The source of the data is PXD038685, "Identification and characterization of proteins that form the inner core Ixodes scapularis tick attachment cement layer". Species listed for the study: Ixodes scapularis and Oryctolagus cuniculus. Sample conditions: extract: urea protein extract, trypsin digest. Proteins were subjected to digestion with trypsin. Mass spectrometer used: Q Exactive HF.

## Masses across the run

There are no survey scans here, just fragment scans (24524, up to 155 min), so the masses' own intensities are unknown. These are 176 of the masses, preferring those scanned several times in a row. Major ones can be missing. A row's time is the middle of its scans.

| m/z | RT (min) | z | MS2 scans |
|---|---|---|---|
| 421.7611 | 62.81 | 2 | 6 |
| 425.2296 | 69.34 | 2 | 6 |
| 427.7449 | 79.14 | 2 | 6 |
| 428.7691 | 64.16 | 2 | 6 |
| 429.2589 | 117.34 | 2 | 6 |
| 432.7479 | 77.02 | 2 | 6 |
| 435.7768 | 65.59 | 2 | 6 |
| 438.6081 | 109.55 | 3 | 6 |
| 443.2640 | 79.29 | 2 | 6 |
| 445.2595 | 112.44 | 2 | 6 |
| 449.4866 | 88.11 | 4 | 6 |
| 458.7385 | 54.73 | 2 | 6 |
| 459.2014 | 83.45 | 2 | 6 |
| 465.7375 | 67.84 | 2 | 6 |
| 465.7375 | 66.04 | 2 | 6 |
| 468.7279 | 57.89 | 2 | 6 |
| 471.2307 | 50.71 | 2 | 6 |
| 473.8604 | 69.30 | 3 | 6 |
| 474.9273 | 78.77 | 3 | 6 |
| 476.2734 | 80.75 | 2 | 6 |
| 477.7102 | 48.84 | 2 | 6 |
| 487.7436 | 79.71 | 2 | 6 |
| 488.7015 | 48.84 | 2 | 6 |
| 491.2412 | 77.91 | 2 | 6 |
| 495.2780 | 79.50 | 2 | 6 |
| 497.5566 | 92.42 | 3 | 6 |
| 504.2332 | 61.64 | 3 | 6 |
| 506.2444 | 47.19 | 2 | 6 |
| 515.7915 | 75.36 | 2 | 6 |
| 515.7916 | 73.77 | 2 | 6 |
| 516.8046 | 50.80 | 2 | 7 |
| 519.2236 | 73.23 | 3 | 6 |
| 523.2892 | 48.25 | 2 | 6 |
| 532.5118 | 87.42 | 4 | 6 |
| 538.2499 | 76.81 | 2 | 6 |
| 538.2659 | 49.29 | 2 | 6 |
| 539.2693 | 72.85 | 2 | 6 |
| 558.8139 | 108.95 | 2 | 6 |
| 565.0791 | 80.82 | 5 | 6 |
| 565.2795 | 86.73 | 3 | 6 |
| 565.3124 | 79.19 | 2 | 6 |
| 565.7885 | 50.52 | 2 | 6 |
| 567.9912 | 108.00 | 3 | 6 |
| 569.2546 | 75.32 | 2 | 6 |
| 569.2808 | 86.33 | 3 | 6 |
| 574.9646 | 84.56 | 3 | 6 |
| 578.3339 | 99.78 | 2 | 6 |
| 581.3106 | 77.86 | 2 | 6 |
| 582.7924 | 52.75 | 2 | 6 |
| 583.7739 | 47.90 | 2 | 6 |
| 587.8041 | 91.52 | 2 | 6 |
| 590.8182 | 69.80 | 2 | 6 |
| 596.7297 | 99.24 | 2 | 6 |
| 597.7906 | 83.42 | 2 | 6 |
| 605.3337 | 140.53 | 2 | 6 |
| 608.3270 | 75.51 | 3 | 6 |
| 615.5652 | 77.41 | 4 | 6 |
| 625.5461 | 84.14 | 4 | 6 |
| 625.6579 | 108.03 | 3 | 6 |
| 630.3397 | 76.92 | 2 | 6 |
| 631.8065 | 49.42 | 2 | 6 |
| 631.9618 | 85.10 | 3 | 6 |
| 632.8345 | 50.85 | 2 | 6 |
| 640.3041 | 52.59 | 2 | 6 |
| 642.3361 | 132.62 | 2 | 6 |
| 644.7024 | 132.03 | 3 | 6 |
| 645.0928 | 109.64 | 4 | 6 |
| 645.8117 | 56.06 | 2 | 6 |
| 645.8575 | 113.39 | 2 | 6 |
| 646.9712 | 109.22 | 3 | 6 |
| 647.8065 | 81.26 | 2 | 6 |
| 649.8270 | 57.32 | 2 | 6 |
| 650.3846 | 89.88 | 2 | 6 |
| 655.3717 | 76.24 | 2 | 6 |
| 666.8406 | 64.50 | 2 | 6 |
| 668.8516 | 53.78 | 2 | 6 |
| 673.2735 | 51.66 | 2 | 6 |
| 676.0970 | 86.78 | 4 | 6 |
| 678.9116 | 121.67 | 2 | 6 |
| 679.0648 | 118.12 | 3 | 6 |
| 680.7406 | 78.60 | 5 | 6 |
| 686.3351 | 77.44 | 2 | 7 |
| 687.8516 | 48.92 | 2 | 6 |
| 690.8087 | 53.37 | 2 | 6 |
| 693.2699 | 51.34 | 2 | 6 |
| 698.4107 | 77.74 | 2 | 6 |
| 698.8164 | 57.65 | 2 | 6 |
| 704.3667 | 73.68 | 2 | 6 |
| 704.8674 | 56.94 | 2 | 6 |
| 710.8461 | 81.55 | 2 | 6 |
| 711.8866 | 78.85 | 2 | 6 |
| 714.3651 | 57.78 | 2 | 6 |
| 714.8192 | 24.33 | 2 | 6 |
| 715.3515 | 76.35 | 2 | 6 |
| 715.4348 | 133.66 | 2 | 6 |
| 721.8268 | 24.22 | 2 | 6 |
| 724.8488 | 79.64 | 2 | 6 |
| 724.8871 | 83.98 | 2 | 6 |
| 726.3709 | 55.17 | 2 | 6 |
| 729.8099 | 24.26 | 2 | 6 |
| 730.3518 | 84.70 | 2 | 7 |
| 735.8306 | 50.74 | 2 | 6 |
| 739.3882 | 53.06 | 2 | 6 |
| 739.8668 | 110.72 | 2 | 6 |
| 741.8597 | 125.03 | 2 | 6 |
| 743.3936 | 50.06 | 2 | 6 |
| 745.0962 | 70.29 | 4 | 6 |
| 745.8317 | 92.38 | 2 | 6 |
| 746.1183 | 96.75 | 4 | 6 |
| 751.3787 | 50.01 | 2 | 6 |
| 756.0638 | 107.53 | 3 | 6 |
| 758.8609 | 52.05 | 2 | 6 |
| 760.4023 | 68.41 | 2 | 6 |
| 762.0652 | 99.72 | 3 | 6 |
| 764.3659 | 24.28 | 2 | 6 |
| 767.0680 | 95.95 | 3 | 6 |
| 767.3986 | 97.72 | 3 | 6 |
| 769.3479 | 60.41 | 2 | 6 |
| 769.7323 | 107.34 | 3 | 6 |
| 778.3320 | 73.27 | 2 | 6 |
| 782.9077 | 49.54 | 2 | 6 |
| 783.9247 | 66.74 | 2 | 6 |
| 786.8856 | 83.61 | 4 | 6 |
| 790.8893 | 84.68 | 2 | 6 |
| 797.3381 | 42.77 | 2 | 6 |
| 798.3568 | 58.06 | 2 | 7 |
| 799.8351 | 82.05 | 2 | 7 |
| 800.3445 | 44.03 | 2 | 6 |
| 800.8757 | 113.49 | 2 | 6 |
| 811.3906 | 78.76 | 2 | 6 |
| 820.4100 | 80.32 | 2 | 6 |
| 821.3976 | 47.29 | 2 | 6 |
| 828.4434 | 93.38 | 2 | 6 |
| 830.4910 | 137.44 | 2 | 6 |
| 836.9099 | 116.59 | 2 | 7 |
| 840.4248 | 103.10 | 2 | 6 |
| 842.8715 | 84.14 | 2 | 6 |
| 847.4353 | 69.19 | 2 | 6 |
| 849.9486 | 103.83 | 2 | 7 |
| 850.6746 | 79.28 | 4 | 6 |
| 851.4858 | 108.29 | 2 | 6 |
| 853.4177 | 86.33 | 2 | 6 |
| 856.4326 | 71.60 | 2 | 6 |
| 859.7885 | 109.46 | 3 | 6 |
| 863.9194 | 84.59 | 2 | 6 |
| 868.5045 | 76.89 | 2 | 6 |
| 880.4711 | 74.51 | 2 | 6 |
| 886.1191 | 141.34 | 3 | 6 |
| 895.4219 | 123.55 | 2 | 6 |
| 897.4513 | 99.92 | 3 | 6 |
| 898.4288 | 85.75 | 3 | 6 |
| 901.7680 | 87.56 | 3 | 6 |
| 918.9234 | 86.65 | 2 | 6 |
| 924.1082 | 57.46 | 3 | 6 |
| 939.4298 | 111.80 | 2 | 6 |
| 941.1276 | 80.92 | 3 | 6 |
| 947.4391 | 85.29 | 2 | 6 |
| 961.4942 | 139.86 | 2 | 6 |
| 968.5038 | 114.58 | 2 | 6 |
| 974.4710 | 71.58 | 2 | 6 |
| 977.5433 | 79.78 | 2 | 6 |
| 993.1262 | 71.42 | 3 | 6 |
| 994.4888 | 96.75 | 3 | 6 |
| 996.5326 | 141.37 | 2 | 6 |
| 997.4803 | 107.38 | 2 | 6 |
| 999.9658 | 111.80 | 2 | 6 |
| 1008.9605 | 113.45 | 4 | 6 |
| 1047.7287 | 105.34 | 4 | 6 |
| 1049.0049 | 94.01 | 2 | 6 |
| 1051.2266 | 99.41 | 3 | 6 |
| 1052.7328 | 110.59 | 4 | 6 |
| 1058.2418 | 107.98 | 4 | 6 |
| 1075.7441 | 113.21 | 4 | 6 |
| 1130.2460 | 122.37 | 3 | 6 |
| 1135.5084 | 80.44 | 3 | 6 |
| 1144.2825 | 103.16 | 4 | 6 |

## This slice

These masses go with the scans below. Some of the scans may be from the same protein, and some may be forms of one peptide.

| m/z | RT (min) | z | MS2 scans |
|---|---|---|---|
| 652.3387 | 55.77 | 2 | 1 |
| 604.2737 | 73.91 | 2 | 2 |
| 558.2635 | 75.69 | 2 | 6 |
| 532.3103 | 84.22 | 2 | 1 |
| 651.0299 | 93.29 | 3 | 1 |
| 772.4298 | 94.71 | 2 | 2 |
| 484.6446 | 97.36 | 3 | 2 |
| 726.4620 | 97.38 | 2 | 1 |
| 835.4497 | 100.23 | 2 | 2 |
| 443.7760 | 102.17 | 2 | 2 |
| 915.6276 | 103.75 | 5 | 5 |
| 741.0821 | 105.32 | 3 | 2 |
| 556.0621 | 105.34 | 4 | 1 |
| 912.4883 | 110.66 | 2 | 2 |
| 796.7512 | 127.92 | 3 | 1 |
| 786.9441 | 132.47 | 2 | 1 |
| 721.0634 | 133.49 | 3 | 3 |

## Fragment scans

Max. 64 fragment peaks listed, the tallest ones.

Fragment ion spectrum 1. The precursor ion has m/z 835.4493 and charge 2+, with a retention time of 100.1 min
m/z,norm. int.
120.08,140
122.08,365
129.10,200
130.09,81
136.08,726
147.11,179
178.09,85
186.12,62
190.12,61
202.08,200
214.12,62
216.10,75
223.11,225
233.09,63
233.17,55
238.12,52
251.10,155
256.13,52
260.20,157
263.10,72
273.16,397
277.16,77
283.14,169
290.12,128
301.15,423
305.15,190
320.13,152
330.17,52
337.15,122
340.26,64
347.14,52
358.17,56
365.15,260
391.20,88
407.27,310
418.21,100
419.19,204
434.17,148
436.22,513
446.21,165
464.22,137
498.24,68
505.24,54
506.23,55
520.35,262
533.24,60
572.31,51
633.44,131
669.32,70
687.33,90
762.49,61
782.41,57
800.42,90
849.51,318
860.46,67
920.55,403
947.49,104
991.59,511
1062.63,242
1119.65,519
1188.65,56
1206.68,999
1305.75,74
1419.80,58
Proposed sequence: YSGGVSGAAASEILFIK
Probability: 99%
Source protein: Putative secreted protein (A0A4D5RG61)
Interpreted peaks:
147.11 → y1
260.20 → y2
407.27 → y3
520.35 → y4
633.44 → y5
849.51 → y7
920.55 → y8
991.59 → y9
1062.63 → y10
1119.65 → y11
1206.68 → y12
1305.75 → y13
1419.80 → y15
251.10 → b2
365.15 → b4
464.22 → b5
129.10 → y1-18
130.09 → y1-17
233.09 → b2-18
290.12 → b3-18
347.14 → b4-18
446.21 → b5-18
533.24 → b6-18
223.11 → a2
337.15 → a4
436.22 → a5
202.08 → int. SGG
214.12 → int. GGV
216.10 → int. SGA
301.15 → int. SGGV
120.08 → immonium F
136.08 → immonium Y

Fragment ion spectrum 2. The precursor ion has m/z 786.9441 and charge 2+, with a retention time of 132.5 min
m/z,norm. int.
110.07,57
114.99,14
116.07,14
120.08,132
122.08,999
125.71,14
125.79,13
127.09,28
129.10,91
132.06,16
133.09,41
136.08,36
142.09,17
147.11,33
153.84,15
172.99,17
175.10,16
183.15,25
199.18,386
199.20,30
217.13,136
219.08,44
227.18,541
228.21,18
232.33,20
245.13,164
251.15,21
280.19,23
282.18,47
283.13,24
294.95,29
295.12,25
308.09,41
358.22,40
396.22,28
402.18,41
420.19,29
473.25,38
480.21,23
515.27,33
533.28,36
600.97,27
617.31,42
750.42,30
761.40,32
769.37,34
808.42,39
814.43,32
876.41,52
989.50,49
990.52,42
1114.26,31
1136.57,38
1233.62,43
Proposed sequence: LILPFLDVELHTY
Probability: 99%
Source protein: Isocitrate dehydrogenase [NADP] (8051027, B7PFJ2)
Interpreted peaks:
283.13 → y2
420.19 → y3
533.28 → y4
761.40 → y6
876.41 → y7
989.50 → y8
1136.57 → y9
1233.62 → y10
617.31 → y10^2
227.18 → b2
402.18 → y3-18
515.27 → y4-18
199.18 → a2
217.13 → int. PF-28
245.13 → int. PF
251.15 → int. LH
358.22 → int. LPF
110.07 → immonium H
120.08 → immonium F
136.08 → immonium Y

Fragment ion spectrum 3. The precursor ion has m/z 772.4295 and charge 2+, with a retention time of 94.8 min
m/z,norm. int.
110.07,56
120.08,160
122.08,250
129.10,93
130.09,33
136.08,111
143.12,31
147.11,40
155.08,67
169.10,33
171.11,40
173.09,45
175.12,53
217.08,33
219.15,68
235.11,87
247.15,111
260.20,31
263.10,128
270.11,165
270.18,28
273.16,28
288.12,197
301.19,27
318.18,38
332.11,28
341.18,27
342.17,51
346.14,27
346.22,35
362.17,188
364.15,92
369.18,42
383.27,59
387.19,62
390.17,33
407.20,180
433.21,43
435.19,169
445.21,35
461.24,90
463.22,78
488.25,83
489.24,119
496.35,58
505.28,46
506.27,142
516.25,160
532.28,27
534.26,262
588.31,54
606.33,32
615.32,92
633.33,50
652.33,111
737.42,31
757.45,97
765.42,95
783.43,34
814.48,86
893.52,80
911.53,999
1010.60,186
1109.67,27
Proposed sequence: ATDFVVPGPGTLEIK
Probability: 99%
Source protein: Isocitrate dehydrogenase [NADP] (8051027, B7PFJ2)
Interpreted peaks:
147.11 → y1
260.20 → y2
757.45 → y7
814.48 → y8
911.53 → y9
1010.60 → y10
1109.67 → y11
173.09 → b2
288.12 → b3
435.19 → b4
534.26 → b5
633.33 → b6
129.10 → y1-18
130.09 → y1-17
893.52 → y9-18
155.08 → b2-18
270.11 → b3-18
516.25 → b5-18
615.32 → b6-18
407.20 → a4
506.27 → a5
217.08 → int. TD
219.15 → int. FV-28
235.11 → int. DF-28
247.15 → int. FV
263.10 → int. DF
346.14 → int. TDF-18
346.22 → int. FVV
362.17 → int. DFV
364.15 → int. TDF
461.24 → int. DFVV
463.22 → int. TDFV
120.08 → immonium F

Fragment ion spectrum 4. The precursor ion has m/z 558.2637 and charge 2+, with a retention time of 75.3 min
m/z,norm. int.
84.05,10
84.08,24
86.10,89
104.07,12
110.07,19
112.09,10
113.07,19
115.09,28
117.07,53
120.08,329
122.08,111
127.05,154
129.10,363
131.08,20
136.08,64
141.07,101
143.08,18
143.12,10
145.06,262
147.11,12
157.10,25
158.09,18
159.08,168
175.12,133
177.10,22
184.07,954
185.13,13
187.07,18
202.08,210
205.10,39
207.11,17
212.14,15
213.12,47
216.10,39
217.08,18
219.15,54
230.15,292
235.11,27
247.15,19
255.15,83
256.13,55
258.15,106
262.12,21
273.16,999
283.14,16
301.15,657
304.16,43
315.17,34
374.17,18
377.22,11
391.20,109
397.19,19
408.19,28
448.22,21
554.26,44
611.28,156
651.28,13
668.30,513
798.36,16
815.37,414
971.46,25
Proposed sequence: unassigned

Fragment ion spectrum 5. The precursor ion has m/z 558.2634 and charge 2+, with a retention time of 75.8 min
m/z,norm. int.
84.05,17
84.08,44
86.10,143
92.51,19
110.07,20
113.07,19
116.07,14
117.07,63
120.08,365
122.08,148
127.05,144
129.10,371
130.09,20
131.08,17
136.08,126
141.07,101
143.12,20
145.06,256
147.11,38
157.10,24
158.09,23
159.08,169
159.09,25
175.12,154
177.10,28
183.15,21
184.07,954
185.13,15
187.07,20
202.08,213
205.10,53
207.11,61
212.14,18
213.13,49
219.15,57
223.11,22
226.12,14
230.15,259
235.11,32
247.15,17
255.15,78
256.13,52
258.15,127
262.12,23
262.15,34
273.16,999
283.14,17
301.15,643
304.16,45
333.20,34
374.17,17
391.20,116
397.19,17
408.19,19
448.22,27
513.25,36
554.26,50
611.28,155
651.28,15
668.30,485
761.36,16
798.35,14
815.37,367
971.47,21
Proposed sequence: unidentified

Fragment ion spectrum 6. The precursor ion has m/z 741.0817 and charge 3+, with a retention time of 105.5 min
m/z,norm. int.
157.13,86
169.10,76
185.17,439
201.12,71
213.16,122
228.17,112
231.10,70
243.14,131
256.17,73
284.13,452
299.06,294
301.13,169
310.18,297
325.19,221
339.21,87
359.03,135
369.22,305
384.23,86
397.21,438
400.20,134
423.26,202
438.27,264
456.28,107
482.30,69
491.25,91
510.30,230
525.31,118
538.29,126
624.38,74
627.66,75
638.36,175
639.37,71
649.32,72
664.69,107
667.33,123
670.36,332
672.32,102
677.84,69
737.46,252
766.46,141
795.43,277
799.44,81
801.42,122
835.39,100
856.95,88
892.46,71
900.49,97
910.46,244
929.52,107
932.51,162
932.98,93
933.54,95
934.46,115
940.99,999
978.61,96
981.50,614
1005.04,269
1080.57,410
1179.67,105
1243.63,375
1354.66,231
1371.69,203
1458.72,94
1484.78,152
Proposed sequence: LVKPADIIQYVADKEDIYK
Probability: 99%
Source protein: Acyl carrier protein (A0A4D5RYQ4)
Interpreted peaks:
310.18 → y2
423.26 → y3
538.29 → y4
667.33 → y5
795.43 → y6
910.46 → y7
981.50 → y8
491.25 → y8^2
1080.57 → y9
1243.63 → y10
1371.69 → y11
1484.78 → y12
799.44 → y13^2
856.95 → y14^2
892.46 → y15^2
940.99 → y16^2
627.66 → y16^3
1005.04 → y17^2
670.36 → y17^3
213.16 → b2
624.38 → b6
737.46 → b7
978.61 → b9
649.32 → y5-18
1354.66 → y11-17
677.84 → y11-17^2
185.17 → a2
169.10 → int. PA
228.17 → int. VK
284.13 → int. PAD
397.21 → int. PADI
510.30 → int. PADII

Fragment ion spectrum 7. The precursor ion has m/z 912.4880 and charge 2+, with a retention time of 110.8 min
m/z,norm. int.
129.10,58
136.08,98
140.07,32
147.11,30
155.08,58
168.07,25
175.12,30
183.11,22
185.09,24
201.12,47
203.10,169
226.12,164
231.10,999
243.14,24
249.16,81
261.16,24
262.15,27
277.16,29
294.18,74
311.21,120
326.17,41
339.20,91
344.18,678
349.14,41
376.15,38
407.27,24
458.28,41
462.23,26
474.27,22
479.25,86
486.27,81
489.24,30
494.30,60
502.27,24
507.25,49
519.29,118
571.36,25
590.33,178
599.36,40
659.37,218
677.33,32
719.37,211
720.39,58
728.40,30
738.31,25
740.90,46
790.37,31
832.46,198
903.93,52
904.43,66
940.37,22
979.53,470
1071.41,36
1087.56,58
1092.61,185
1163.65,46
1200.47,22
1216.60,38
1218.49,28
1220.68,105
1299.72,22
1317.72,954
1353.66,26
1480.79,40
Proposed sequence: TELYPGAIFLEAGTVSR
Probability: 99%
Source protein: Secreted protein, putative (8024257, B7P3Y8)
Interpreted peaks:
175.12 → y1
262.15 → y2
519.29 → y5
590.33 → y6
719.37 → y7
832.46 → y8
979.53 → y9
1092.61 → y10
1163.65 → y11
1220.68 → y12
1317.72 → y13
659.37 → y13^2
1480.79 → y14
740.90 → y14^2
231.10 → b2
344.18 → b3
507.25 → b4
502.27 → y5-17
1299.72 → y13-18
326.17 → b3-18
489.24 → b4-18
203.10 → a2
479.25 → a4
155.08 → int. PG
183.11 → int. TV-18
201.12 → int. TV
226.12 → int. PGA
243.14 → int. EL
249.16 → int. LY-28
261.16 → int. IF
277.16 → int. LY
339.20 → int. PGAI
486.27 → int. PGAIF
136.08 → immonium Y

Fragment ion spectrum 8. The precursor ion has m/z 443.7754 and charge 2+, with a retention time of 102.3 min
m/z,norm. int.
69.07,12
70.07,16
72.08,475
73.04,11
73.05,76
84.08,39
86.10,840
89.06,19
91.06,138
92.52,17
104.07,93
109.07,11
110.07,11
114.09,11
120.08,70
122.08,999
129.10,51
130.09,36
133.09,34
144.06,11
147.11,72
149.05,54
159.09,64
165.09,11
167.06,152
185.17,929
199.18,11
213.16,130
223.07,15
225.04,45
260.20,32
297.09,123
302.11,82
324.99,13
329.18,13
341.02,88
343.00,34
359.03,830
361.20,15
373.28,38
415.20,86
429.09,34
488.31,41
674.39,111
Proposed sequence: VIWDLIK
Probability: 80%
Source protein: Isocitrate dehydrogenase [NADP] (8051027, B7PFJ2), if the peptide is right
Interpreted peaks:
147.11 → y1
260.20 → y2
373.28 → y3
488.31 → y4
674.39 → y5
213.16 → b2
129.10 → y1-18
130.09 → y1-17
329.18 → y5-17^2
185.17 → a2
302.11 → int. WD
415.20 → int. IWD
72.08 → immonium V
84.08 → immonium K-17
86.10 → immonium L/I
159.09 → immonium W

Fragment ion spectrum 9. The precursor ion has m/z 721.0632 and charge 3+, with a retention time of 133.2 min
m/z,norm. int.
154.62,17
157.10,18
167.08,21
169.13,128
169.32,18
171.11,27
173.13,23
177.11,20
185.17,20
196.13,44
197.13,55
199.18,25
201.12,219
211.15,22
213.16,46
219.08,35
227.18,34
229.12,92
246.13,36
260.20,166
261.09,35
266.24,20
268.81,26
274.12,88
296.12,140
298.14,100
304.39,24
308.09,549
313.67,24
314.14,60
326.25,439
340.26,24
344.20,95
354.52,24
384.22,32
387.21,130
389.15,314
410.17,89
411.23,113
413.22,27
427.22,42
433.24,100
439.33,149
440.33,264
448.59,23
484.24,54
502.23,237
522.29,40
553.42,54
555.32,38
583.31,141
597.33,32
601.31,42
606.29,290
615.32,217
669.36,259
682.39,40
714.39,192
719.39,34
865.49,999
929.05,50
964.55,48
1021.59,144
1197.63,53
Proposed sequence: unidentified

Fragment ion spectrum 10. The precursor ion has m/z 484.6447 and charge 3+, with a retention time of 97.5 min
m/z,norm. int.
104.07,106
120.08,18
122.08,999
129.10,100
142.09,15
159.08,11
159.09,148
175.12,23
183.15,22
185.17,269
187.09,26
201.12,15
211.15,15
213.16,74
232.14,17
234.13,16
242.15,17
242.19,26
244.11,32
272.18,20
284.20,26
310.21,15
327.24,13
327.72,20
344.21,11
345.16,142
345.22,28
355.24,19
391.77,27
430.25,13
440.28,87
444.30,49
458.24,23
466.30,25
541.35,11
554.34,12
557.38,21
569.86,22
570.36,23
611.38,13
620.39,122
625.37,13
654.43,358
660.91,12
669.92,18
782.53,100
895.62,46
Proposed sequence: LVTGWIKPIVIGR
Probability: 99%
Source protein: Isocitrate dehydrogenase [NADP] (8051027, B7PFJ2)
Interpreted peaks:
175.12 → y1
232.14 → y2
345.22 → y3
444.30 → y4
557.38 → y5
654.43 → y6
327.72 → y6^2
782.53 → y7
391.77 → y7^2
895.62 → y8
541.35 → y9^2
569.86 → y10^2
620.39 → y11^2
669.92 → y12^2
213.16 → b2
611.38 → y11-18^2
660.91 → y12-18^2
185.17 → a2
159.08 → int. TG
183.15 → int. PI-28
201.12 → int. VT
211.15 → int. PI
242.19 → int. IK
244.11 → int. GW
310.21 → int. PIV
345.16 → int. TGW
458.24 → int. TGWI
159.09 → immonium W
570.36 → y10^2 M+1

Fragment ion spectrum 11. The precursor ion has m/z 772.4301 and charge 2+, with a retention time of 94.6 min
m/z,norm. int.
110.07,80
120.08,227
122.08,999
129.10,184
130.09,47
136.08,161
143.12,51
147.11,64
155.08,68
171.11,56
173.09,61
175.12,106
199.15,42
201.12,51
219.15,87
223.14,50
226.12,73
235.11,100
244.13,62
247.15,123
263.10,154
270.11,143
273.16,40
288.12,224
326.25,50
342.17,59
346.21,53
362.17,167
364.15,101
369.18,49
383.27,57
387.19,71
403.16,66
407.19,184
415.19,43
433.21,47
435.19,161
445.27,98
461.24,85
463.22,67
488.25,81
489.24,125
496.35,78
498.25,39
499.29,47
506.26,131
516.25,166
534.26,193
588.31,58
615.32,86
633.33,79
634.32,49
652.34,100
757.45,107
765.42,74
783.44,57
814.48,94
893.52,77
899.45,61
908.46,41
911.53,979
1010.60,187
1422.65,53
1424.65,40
Same precursor as scan 3 and at about the same time. Recurring here: scan 3's b4, b5, b6, y1, y7, y8, y9 and y10.
Proposed sequence: ATDFVVPGPGTLEIK
Probability: 99%
Source protein: Isocitrate dehydrogenase [NADP] (8051027, B7PFJ2)
Interpreted peaks:
147.11 → y1
757.45 → y7
814.48 → y8
911.53 → y9
1010.60 → y10
173.09 → b2
288.12 → b3
435.19 → b4
534.26 → b5
633.33 → b6
129.10 → y1-18
130.09 → y1-17
893.52 → y9-18
155.08 → b2-18
270.11 → b3-18
516.25 → b5-18
615.32 → b6-18
407.19 → a4
506.26 → a5
346.21 → int. FVV
362.17 → int. DFV
364.15 → int. TDF
461.24 → int. DFVV
463.22 → int. TDFV
120.08 → immonium F

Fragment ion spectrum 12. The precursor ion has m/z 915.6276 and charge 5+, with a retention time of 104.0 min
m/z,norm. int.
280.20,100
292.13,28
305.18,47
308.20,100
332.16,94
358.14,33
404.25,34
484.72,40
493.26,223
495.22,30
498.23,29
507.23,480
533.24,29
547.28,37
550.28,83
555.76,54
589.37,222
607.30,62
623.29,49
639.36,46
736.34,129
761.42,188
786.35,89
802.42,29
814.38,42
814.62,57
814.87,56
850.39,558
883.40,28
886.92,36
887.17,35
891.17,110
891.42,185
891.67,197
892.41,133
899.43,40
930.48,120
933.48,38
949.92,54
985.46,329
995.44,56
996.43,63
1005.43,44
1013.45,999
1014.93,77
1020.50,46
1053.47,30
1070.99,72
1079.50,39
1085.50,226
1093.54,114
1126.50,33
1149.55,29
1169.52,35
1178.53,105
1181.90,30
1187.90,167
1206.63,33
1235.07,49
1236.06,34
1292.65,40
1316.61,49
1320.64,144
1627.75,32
Proposed sequence: not identified

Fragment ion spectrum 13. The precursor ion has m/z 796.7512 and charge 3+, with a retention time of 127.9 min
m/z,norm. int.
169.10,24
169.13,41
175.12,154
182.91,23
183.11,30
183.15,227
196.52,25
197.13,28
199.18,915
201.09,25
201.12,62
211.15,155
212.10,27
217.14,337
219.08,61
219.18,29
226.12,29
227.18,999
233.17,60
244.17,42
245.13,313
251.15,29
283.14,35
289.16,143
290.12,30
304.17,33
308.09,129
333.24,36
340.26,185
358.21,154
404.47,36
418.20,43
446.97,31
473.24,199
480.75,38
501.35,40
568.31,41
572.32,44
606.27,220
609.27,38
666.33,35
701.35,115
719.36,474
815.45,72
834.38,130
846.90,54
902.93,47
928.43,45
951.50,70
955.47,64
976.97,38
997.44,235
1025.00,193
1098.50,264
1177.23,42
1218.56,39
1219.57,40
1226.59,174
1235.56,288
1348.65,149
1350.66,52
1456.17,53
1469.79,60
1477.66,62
Compared with scan 2, the neutral mass is about 815.36 Da heavier. Recurring here: scan 2's b2. Moved by the same mass, divided by the ion's charge: that scan's y2 to 1098.50 (y9 here), y3 to 1235.56 (y10 here), y4 to 1348.65 (y11 here), y10^2 to 1025.00 (y17^2 here).
Proposed sequence: LILPFLDVELHTYDLGMENR
Probability: 99%
Source protein: Isocitrate dehydrogenase [NADP] (8051027, B7PFJ2)
Interpreted peaks:
175.12 → y1
289.16 → y2
418.20 → y3
606.27 → y5
719.36 → y6
834.38 → y7
997.44 → y8
1098.50 → y9
1235.56 → y10
1348.65 → y11
902.93 → y15^2
1025.00 → y17^2
227.18 → b2
340.26 → b3
701.35 → y6-18
609.27 → y10-18^2
199.18 → a2
183.15 → int. LP-28
211.15 → int. LP
217.14 → int. PF-28
245.13 → int. PF
251.15 → int. LH
358.21 → int. LPF
473.24 → int. PFLD

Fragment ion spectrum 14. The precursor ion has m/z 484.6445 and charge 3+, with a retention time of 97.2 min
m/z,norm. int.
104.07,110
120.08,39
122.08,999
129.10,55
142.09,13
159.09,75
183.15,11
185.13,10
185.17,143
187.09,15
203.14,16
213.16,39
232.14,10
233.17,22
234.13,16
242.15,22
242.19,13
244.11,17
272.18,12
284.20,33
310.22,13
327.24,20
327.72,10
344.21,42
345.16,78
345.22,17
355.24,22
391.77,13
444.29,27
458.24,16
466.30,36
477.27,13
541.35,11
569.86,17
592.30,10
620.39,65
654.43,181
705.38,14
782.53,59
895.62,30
The same precursor as scan 10 and at about the same time. Shared peaks include that scan's y6, y6^2, y7, y7^2, y8, y9^2, y10^2 and y11^2.
Proposed sequence: LVTGWIKPIVIGR
Probability: 99%
Source protein: Isocitrate dehydrogenase [NADP] (8051027, B7PFJ2)
Interpreted peaks:
232.14 → y2
345.22 → y3
444.29 → y4
654.43 → y6
327.72 → y6^2
782.53 → y7
391.77 → y7^2
895.62 → y8
541.35 → y9^2
569.86 → y10^2
620.39 → y11^2
213.16 → b2
185.17 → a2
310.22 → int. PIV
345.16 → int. TGW
458.24 → int. TGWI
159.09 → immonium W

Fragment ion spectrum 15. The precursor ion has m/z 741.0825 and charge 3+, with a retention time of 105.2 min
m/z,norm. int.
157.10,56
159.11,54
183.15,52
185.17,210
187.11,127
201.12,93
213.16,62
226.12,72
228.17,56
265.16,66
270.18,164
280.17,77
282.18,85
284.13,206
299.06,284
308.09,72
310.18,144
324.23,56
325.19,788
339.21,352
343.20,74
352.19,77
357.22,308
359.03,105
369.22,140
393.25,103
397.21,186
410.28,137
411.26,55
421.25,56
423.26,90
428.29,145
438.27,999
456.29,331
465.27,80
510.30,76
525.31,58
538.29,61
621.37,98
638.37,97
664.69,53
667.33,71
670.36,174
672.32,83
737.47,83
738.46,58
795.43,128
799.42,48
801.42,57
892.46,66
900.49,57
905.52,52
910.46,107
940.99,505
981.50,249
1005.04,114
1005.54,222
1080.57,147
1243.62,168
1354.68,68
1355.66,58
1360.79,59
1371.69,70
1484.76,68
Same precursor as scan 6 and at about the same time. The peaks in common include that scan's y10, y11, y12, y13^2, y15^2, y16^2, y17^2 and y17^3.
Proposed sequence: LVKPADIIQYVADKEDIYK
Probability: 99%
Source protein: Acyl carrier protein (A0A4D5RYQ4)
Interpreted peaks:
310.18 → y2
423.26 → y3
538.29 → y4
667.33 → y5
795.43 → y6
910.46 → y7
981.50 → y8
1080.57 → y9
1243.62 → y10
1371.69 → y11
1484.76 → y12
799.42 → y13^2
892.46 → y15^2
940.99 → y16^2
1005.04 → y17^2
670.36 → y17^3
213.16 → b2
737.47 → b7
1354.68 → y11-17
324.23 → b3-17
185.17 → a2
284.13 → int. PAD
397.21 → int. PADI
510.30 → int. PADII
1005.54 → y17^2 M+1

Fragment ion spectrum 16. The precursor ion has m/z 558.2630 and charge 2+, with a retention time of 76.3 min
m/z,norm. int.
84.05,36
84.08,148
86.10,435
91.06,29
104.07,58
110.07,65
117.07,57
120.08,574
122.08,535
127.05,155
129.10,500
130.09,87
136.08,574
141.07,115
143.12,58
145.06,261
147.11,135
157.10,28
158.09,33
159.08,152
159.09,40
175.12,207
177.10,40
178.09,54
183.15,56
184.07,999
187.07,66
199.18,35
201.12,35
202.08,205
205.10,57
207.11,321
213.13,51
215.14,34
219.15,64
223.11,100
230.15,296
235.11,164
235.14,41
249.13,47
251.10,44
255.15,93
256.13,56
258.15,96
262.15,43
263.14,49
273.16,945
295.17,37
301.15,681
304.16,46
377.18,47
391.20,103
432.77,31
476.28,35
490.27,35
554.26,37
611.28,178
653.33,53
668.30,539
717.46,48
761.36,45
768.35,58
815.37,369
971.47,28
Proposed sequence: unidentified

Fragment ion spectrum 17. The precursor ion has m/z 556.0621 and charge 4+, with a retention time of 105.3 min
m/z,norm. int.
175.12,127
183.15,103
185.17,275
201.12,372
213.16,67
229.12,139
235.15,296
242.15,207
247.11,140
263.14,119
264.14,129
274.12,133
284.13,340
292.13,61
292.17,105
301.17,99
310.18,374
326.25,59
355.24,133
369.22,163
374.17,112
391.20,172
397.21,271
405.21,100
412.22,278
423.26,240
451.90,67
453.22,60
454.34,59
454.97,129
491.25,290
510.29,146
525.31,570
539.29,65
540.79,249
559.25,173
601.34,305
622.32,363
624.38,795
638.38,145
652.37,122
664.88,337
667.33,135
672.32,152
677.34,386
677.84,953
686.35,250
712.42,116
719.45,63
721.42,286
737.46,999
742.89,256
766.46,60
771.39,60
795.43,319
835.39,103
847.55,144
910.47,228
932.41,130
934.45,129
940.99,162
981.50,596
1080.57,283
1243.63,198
Same neutral mass as scan 6, in a different charge state and at about the same time. The peaks in common include scan 6's y5, y6, y7, y8, y8^2, y9, y10 and y16^2.
Proposed sequence: LVKPADIIQYVADKEDIYK
Probability: 99%
Source protein: Acyl carrier protein (A0A4D5RYQ4)
Interpreted peaks:
310.18 → y2
423.26 → y3
667.33 → y5
795.43 → y6
910.47 → y7
981.50 → y8
491.25 → y8^2
1080.57 → y9
540.79 → y9^2
1243.63 → y10
622.32 → y10^2
686.35 → y11^2
742.89 → y12^2
940.99 → y16^2
213.16 → b2
624.38 → b6
737.46 → b7
292.17 → y2-18
677.34 → y11-18^2
677.84 → y11-17^2
719.45 → b7-18
185.17 → a2
201.12 → int. DI-28
229.12 → int. DI
235.15 → int. YV-28
242.15 → int. IQ
263.14 → int. YV
264.14 → int. QY-28
284.13 → int. PAD
292.13 → int. QY
355.24 → int. IIQ
391.20 → int. QYV
397.21 → int. PADI
405.21 → int. IQY
412.22 → int. KPAD
510.29 → int. PADII

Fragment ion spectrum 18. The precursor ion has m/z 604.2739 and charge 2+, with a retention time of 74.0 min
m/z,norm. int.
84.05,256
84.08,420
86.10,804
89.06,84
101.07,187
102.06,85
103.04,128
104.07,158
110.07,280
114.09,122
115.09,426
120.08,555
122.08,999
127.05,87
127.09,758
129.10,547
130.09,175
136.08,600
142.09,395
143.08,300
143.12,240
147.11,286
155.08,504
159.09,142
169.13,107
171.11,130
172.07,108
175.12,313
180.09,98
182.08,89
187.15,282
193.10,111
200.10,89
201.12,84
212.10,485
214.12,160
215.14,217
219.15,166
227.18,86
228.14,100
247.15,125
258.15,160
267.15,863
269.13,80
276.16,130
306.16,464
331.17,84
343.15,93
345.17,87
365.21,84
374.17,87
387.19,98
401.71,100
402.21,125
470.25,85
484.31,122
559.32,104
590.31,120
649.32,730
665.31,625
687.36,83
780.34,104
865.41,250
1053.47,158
Proposed sequence: unidentified

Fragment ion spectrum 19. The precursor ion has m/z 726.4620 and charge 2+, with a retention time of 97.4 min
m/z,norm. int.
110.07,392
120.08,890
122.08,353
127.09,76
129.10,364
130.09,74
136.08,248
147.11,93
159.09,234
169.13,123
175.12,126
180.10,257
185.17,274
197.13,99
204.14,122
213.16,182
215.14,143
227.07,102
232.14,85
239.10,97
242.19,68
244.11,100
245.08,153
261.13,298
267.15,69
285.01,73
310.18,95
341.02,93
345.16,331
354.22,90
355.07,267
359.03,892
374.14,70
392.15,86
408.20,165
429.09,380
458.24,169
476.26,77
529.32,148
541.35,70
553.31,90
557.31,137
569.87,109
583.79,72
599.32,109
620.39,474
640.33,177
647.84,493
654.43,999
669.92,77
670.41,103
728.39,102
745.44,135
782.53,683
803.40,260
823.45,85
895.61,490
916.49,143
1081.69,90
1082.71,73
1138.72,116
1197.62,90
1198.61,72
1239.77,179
The same neutral mass as scan 14, in a different charge state and at about the same time. Shared peaks include that scan's b2, y2, y6, y7, y8, y9^2, y10^2 and y11^2.
Proposed sequence: LVTGWIKPIVIGR
Probability: 99%
Source protein: Isocitrate dehydrogenase [NADP] (8051027, B7PFJ2)
Interpreted peaks:
175.12 → y1
232.14 → y2
654.43 → y6
782.53 → y7
895.61 → y8
1081.69 → y9
541.35 → y9^2
1138.72 → y10
569.87 → y10^2
1239.77 → y11
620.39 → y11^2
669.92 → y12^2
213.16 → b2
557.31 → b5
185.17 → a2
529.32 → a5
345.16 → int. TGW
458.24 → int. TGWI
159.09 → immonium W

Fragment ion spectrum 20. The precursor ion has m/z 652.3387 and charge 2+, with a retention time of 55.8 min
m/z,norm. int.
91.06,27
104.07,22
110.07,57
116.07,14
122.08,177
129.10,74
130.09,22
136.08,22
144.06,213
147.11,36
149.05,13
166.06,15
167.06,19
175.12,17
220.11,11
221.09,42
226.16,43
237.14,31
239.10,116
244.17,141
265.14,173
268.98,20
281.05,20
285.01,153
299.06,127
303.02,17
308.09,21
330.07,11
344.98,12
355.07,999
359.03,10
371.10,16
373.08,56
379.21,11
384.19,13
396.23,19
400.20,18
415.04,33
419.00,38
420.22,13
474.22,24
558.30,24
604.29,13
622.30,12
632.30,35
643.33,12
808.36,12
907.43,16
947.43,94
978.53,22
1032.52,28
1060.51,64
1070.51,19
Proposed sequence: QRSGSASDASLPK
Probability: 70%
Source protein: adenylate cyclase (IscW_ISCW003150, B7P9V2), if the peptide is right
Interpreted peaks:
147.11 → y1
244.17 → y2
947.43 → b10
474.22 → b10^2
1060.51 → b11
129.10 → y1-18
130.09 → y1-17
226.16 → y2-18
1032.52 → a11
643.33 → precursor-18^2

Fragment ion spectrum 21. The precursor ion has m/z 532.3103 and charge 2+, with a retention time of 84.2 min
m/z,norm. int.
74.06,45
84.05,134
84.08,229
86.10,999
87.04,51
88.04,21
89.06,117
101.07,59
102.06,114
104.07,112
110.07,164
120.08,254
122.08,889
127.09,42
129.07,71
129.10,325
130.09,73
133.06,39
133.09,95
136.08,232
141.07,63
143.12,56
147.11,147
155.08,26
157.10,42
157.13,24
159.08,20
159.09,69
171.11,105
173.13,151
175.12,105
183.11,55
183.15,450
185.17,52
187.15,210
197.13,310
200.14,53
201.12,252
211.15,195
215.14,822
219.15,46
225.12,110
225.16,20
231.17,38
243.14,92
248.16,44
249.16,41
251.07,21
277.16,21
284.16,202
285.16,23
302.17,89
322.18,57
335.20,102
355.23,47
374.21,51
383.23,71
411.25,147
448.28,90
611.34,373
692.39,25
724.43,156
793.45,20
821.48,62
Proposed sequence: ELPLYLSTK
Probability: 99%
Source protein: Isocitrate dehydrogenase [NADP] (8051027, B7PFJ2)
Interpreted peaks:
147.11 → y1
248.16 → y2
335.20 → y3
448.28 → y4
611.34 → y5
724.43 → y6
821.48 → y7
411.25 → y7^2
243.14 → b2
129.10 → y1-18
130.09 → y1-17
225.12 → b2-18
322.18 → b3-18
102.06 → a1
215.14 → a2
284.16 → int. LST-18
302.17 → int. LST
374.21 → int. PLY
74.06 → immonium T
84.05 → immonium E-18
84.08 → immonium K-17
86.10 → immonium L/I
136.08 → immonium Y

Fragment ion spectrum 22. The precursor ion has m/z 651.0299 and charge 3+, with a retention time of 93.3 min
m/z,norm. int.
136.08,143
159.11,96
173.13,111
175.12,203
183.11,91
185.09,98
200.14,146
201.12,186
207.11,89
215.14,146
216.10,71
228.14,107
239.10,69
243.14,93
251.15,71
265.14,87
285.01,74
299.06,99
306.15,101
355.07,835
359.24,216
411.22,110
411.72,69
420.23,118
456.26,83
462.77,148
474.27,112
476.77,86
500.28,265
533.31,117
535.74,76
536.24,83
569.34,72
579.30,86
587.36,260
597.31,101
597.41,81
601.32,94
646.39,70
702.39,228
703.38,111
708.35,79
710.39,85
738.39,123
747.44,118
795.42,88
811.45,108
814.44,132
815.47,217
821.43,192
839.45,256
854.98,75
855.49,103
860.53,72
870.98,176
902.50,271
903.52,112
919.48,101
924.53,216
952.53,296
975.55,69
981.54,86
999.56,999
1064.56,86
Proposed sequence: IEGRPGQTLPSLDLDALR
Probability: 99%
Source protein: pyruvate carboxylase (A0A4D5RFJ4)
Interpreted peaks:
175.12 → y1
359.24 → y3
474.27 → y4
587.36 → y5
702.39 → y6
815.47 → y7
902.50 → y8
999.56 → y9
500.28 → y9^2
854.98 → y16^2
243.14 → b2
456.26 → b4
738.39 → b7
839.45 → b8
420.23 → b8^2
952.53 → b9
476.77 → b9^2
569.34 → y5-18
981.54 → y9-18
821.43 → b8-18
411.22 → b8-18^2
411.72 → b8-17^2
215.14 → a2
811.45 → a8
924.53 → a9
173.13 → int. SL-28
183.11 → int. SL-18
185.09 → int. PS
201.12 → int. SL

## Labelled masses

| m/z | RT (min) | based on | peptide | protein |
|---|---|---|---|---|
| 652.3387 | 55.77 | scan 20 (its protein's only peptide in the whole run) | QRSGSASDASLPK (uncertain) | adenylate cyclase (B7P9V2), if the peptide is right (rests on one peptide) |
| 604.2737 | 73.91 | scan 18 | not assigned | - |
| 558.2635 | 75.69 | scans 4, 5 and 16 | not assigned | - |
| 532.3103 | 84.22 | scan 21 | ELPLYLSTK | Isocitrate dehydrogenase [NADP] (B7PFJ2) |
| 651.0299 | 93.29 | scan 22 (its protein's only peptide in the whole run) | IEGRPGQTLPSLDLDALR | pyruvate carboxylase (A0A4D5RFJ4) (rests on one peptide) |
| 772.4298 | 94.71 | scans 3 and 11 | ATDFVVPGPGTLEIK | Isocitrate dehydrogenase [NADP] (B7PFJ2) |
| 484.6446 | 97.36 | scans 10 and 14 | LVTGWIKPIVIGR | Isocitrate dehydrogenase [NADP] (B7PFJ2) |
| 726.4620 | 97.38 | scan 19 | LVTGWIKPIVIGR | Isocitrate dehydrogenase [NADP] (B7PFJ2) |
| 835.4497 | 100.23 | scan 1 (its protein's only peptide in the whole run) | YSGGVSGAAASEILFIK | Putative secreted protein (A0A4D5RG61) (rests on one peptide) |
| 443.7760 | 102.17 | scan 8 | VIWDLIK (uncertain) | Isocitrate dehydrogenase [NADP] (B7PFJ2), if the peptide is right |
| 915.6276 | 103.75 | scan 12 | not assigned | - |
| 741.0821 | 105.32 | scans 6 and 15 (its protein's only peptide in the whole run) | LVKPADIIQYVADKEDIYK | Acyl carrier protein (A0A4D5RYQ4) (rests on one peptide) |
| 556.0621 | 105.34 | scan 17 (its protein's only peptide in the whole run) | LVKPADIIQYVADKEDIYK | Acyl carrier protein (A0A4D5RYQ4) (rests on one peptide) |
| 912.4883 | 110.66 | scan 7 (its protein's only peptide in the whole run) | TELYPGAIFLEAGTVSR | Secreted protein, putative (B7P3Y8) (rests on one peptide) |
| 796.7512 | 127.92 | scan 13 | LILPFLDVELHTYDLGMENR | Isocitrate dehydrogenase [NADP] (B7PFJ2) |
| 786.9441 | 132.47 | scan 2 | LILPFLDVELHTY | Isocitrate dehydrogenase [NADP] (B7PFJ2) |
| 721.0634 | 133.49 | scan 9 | not assigned | - |

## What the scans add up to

- Scans 2, 3, 10, 11, 13, 14, 19 and 21: 5 peptides of Isocitrate dehydrogenase [NADP] (8051027, B7PFJ2). These scans cover residues 29-48, 119-131, 140-154 and 205-213 of its 412 residues. Scan 8 may belong here too.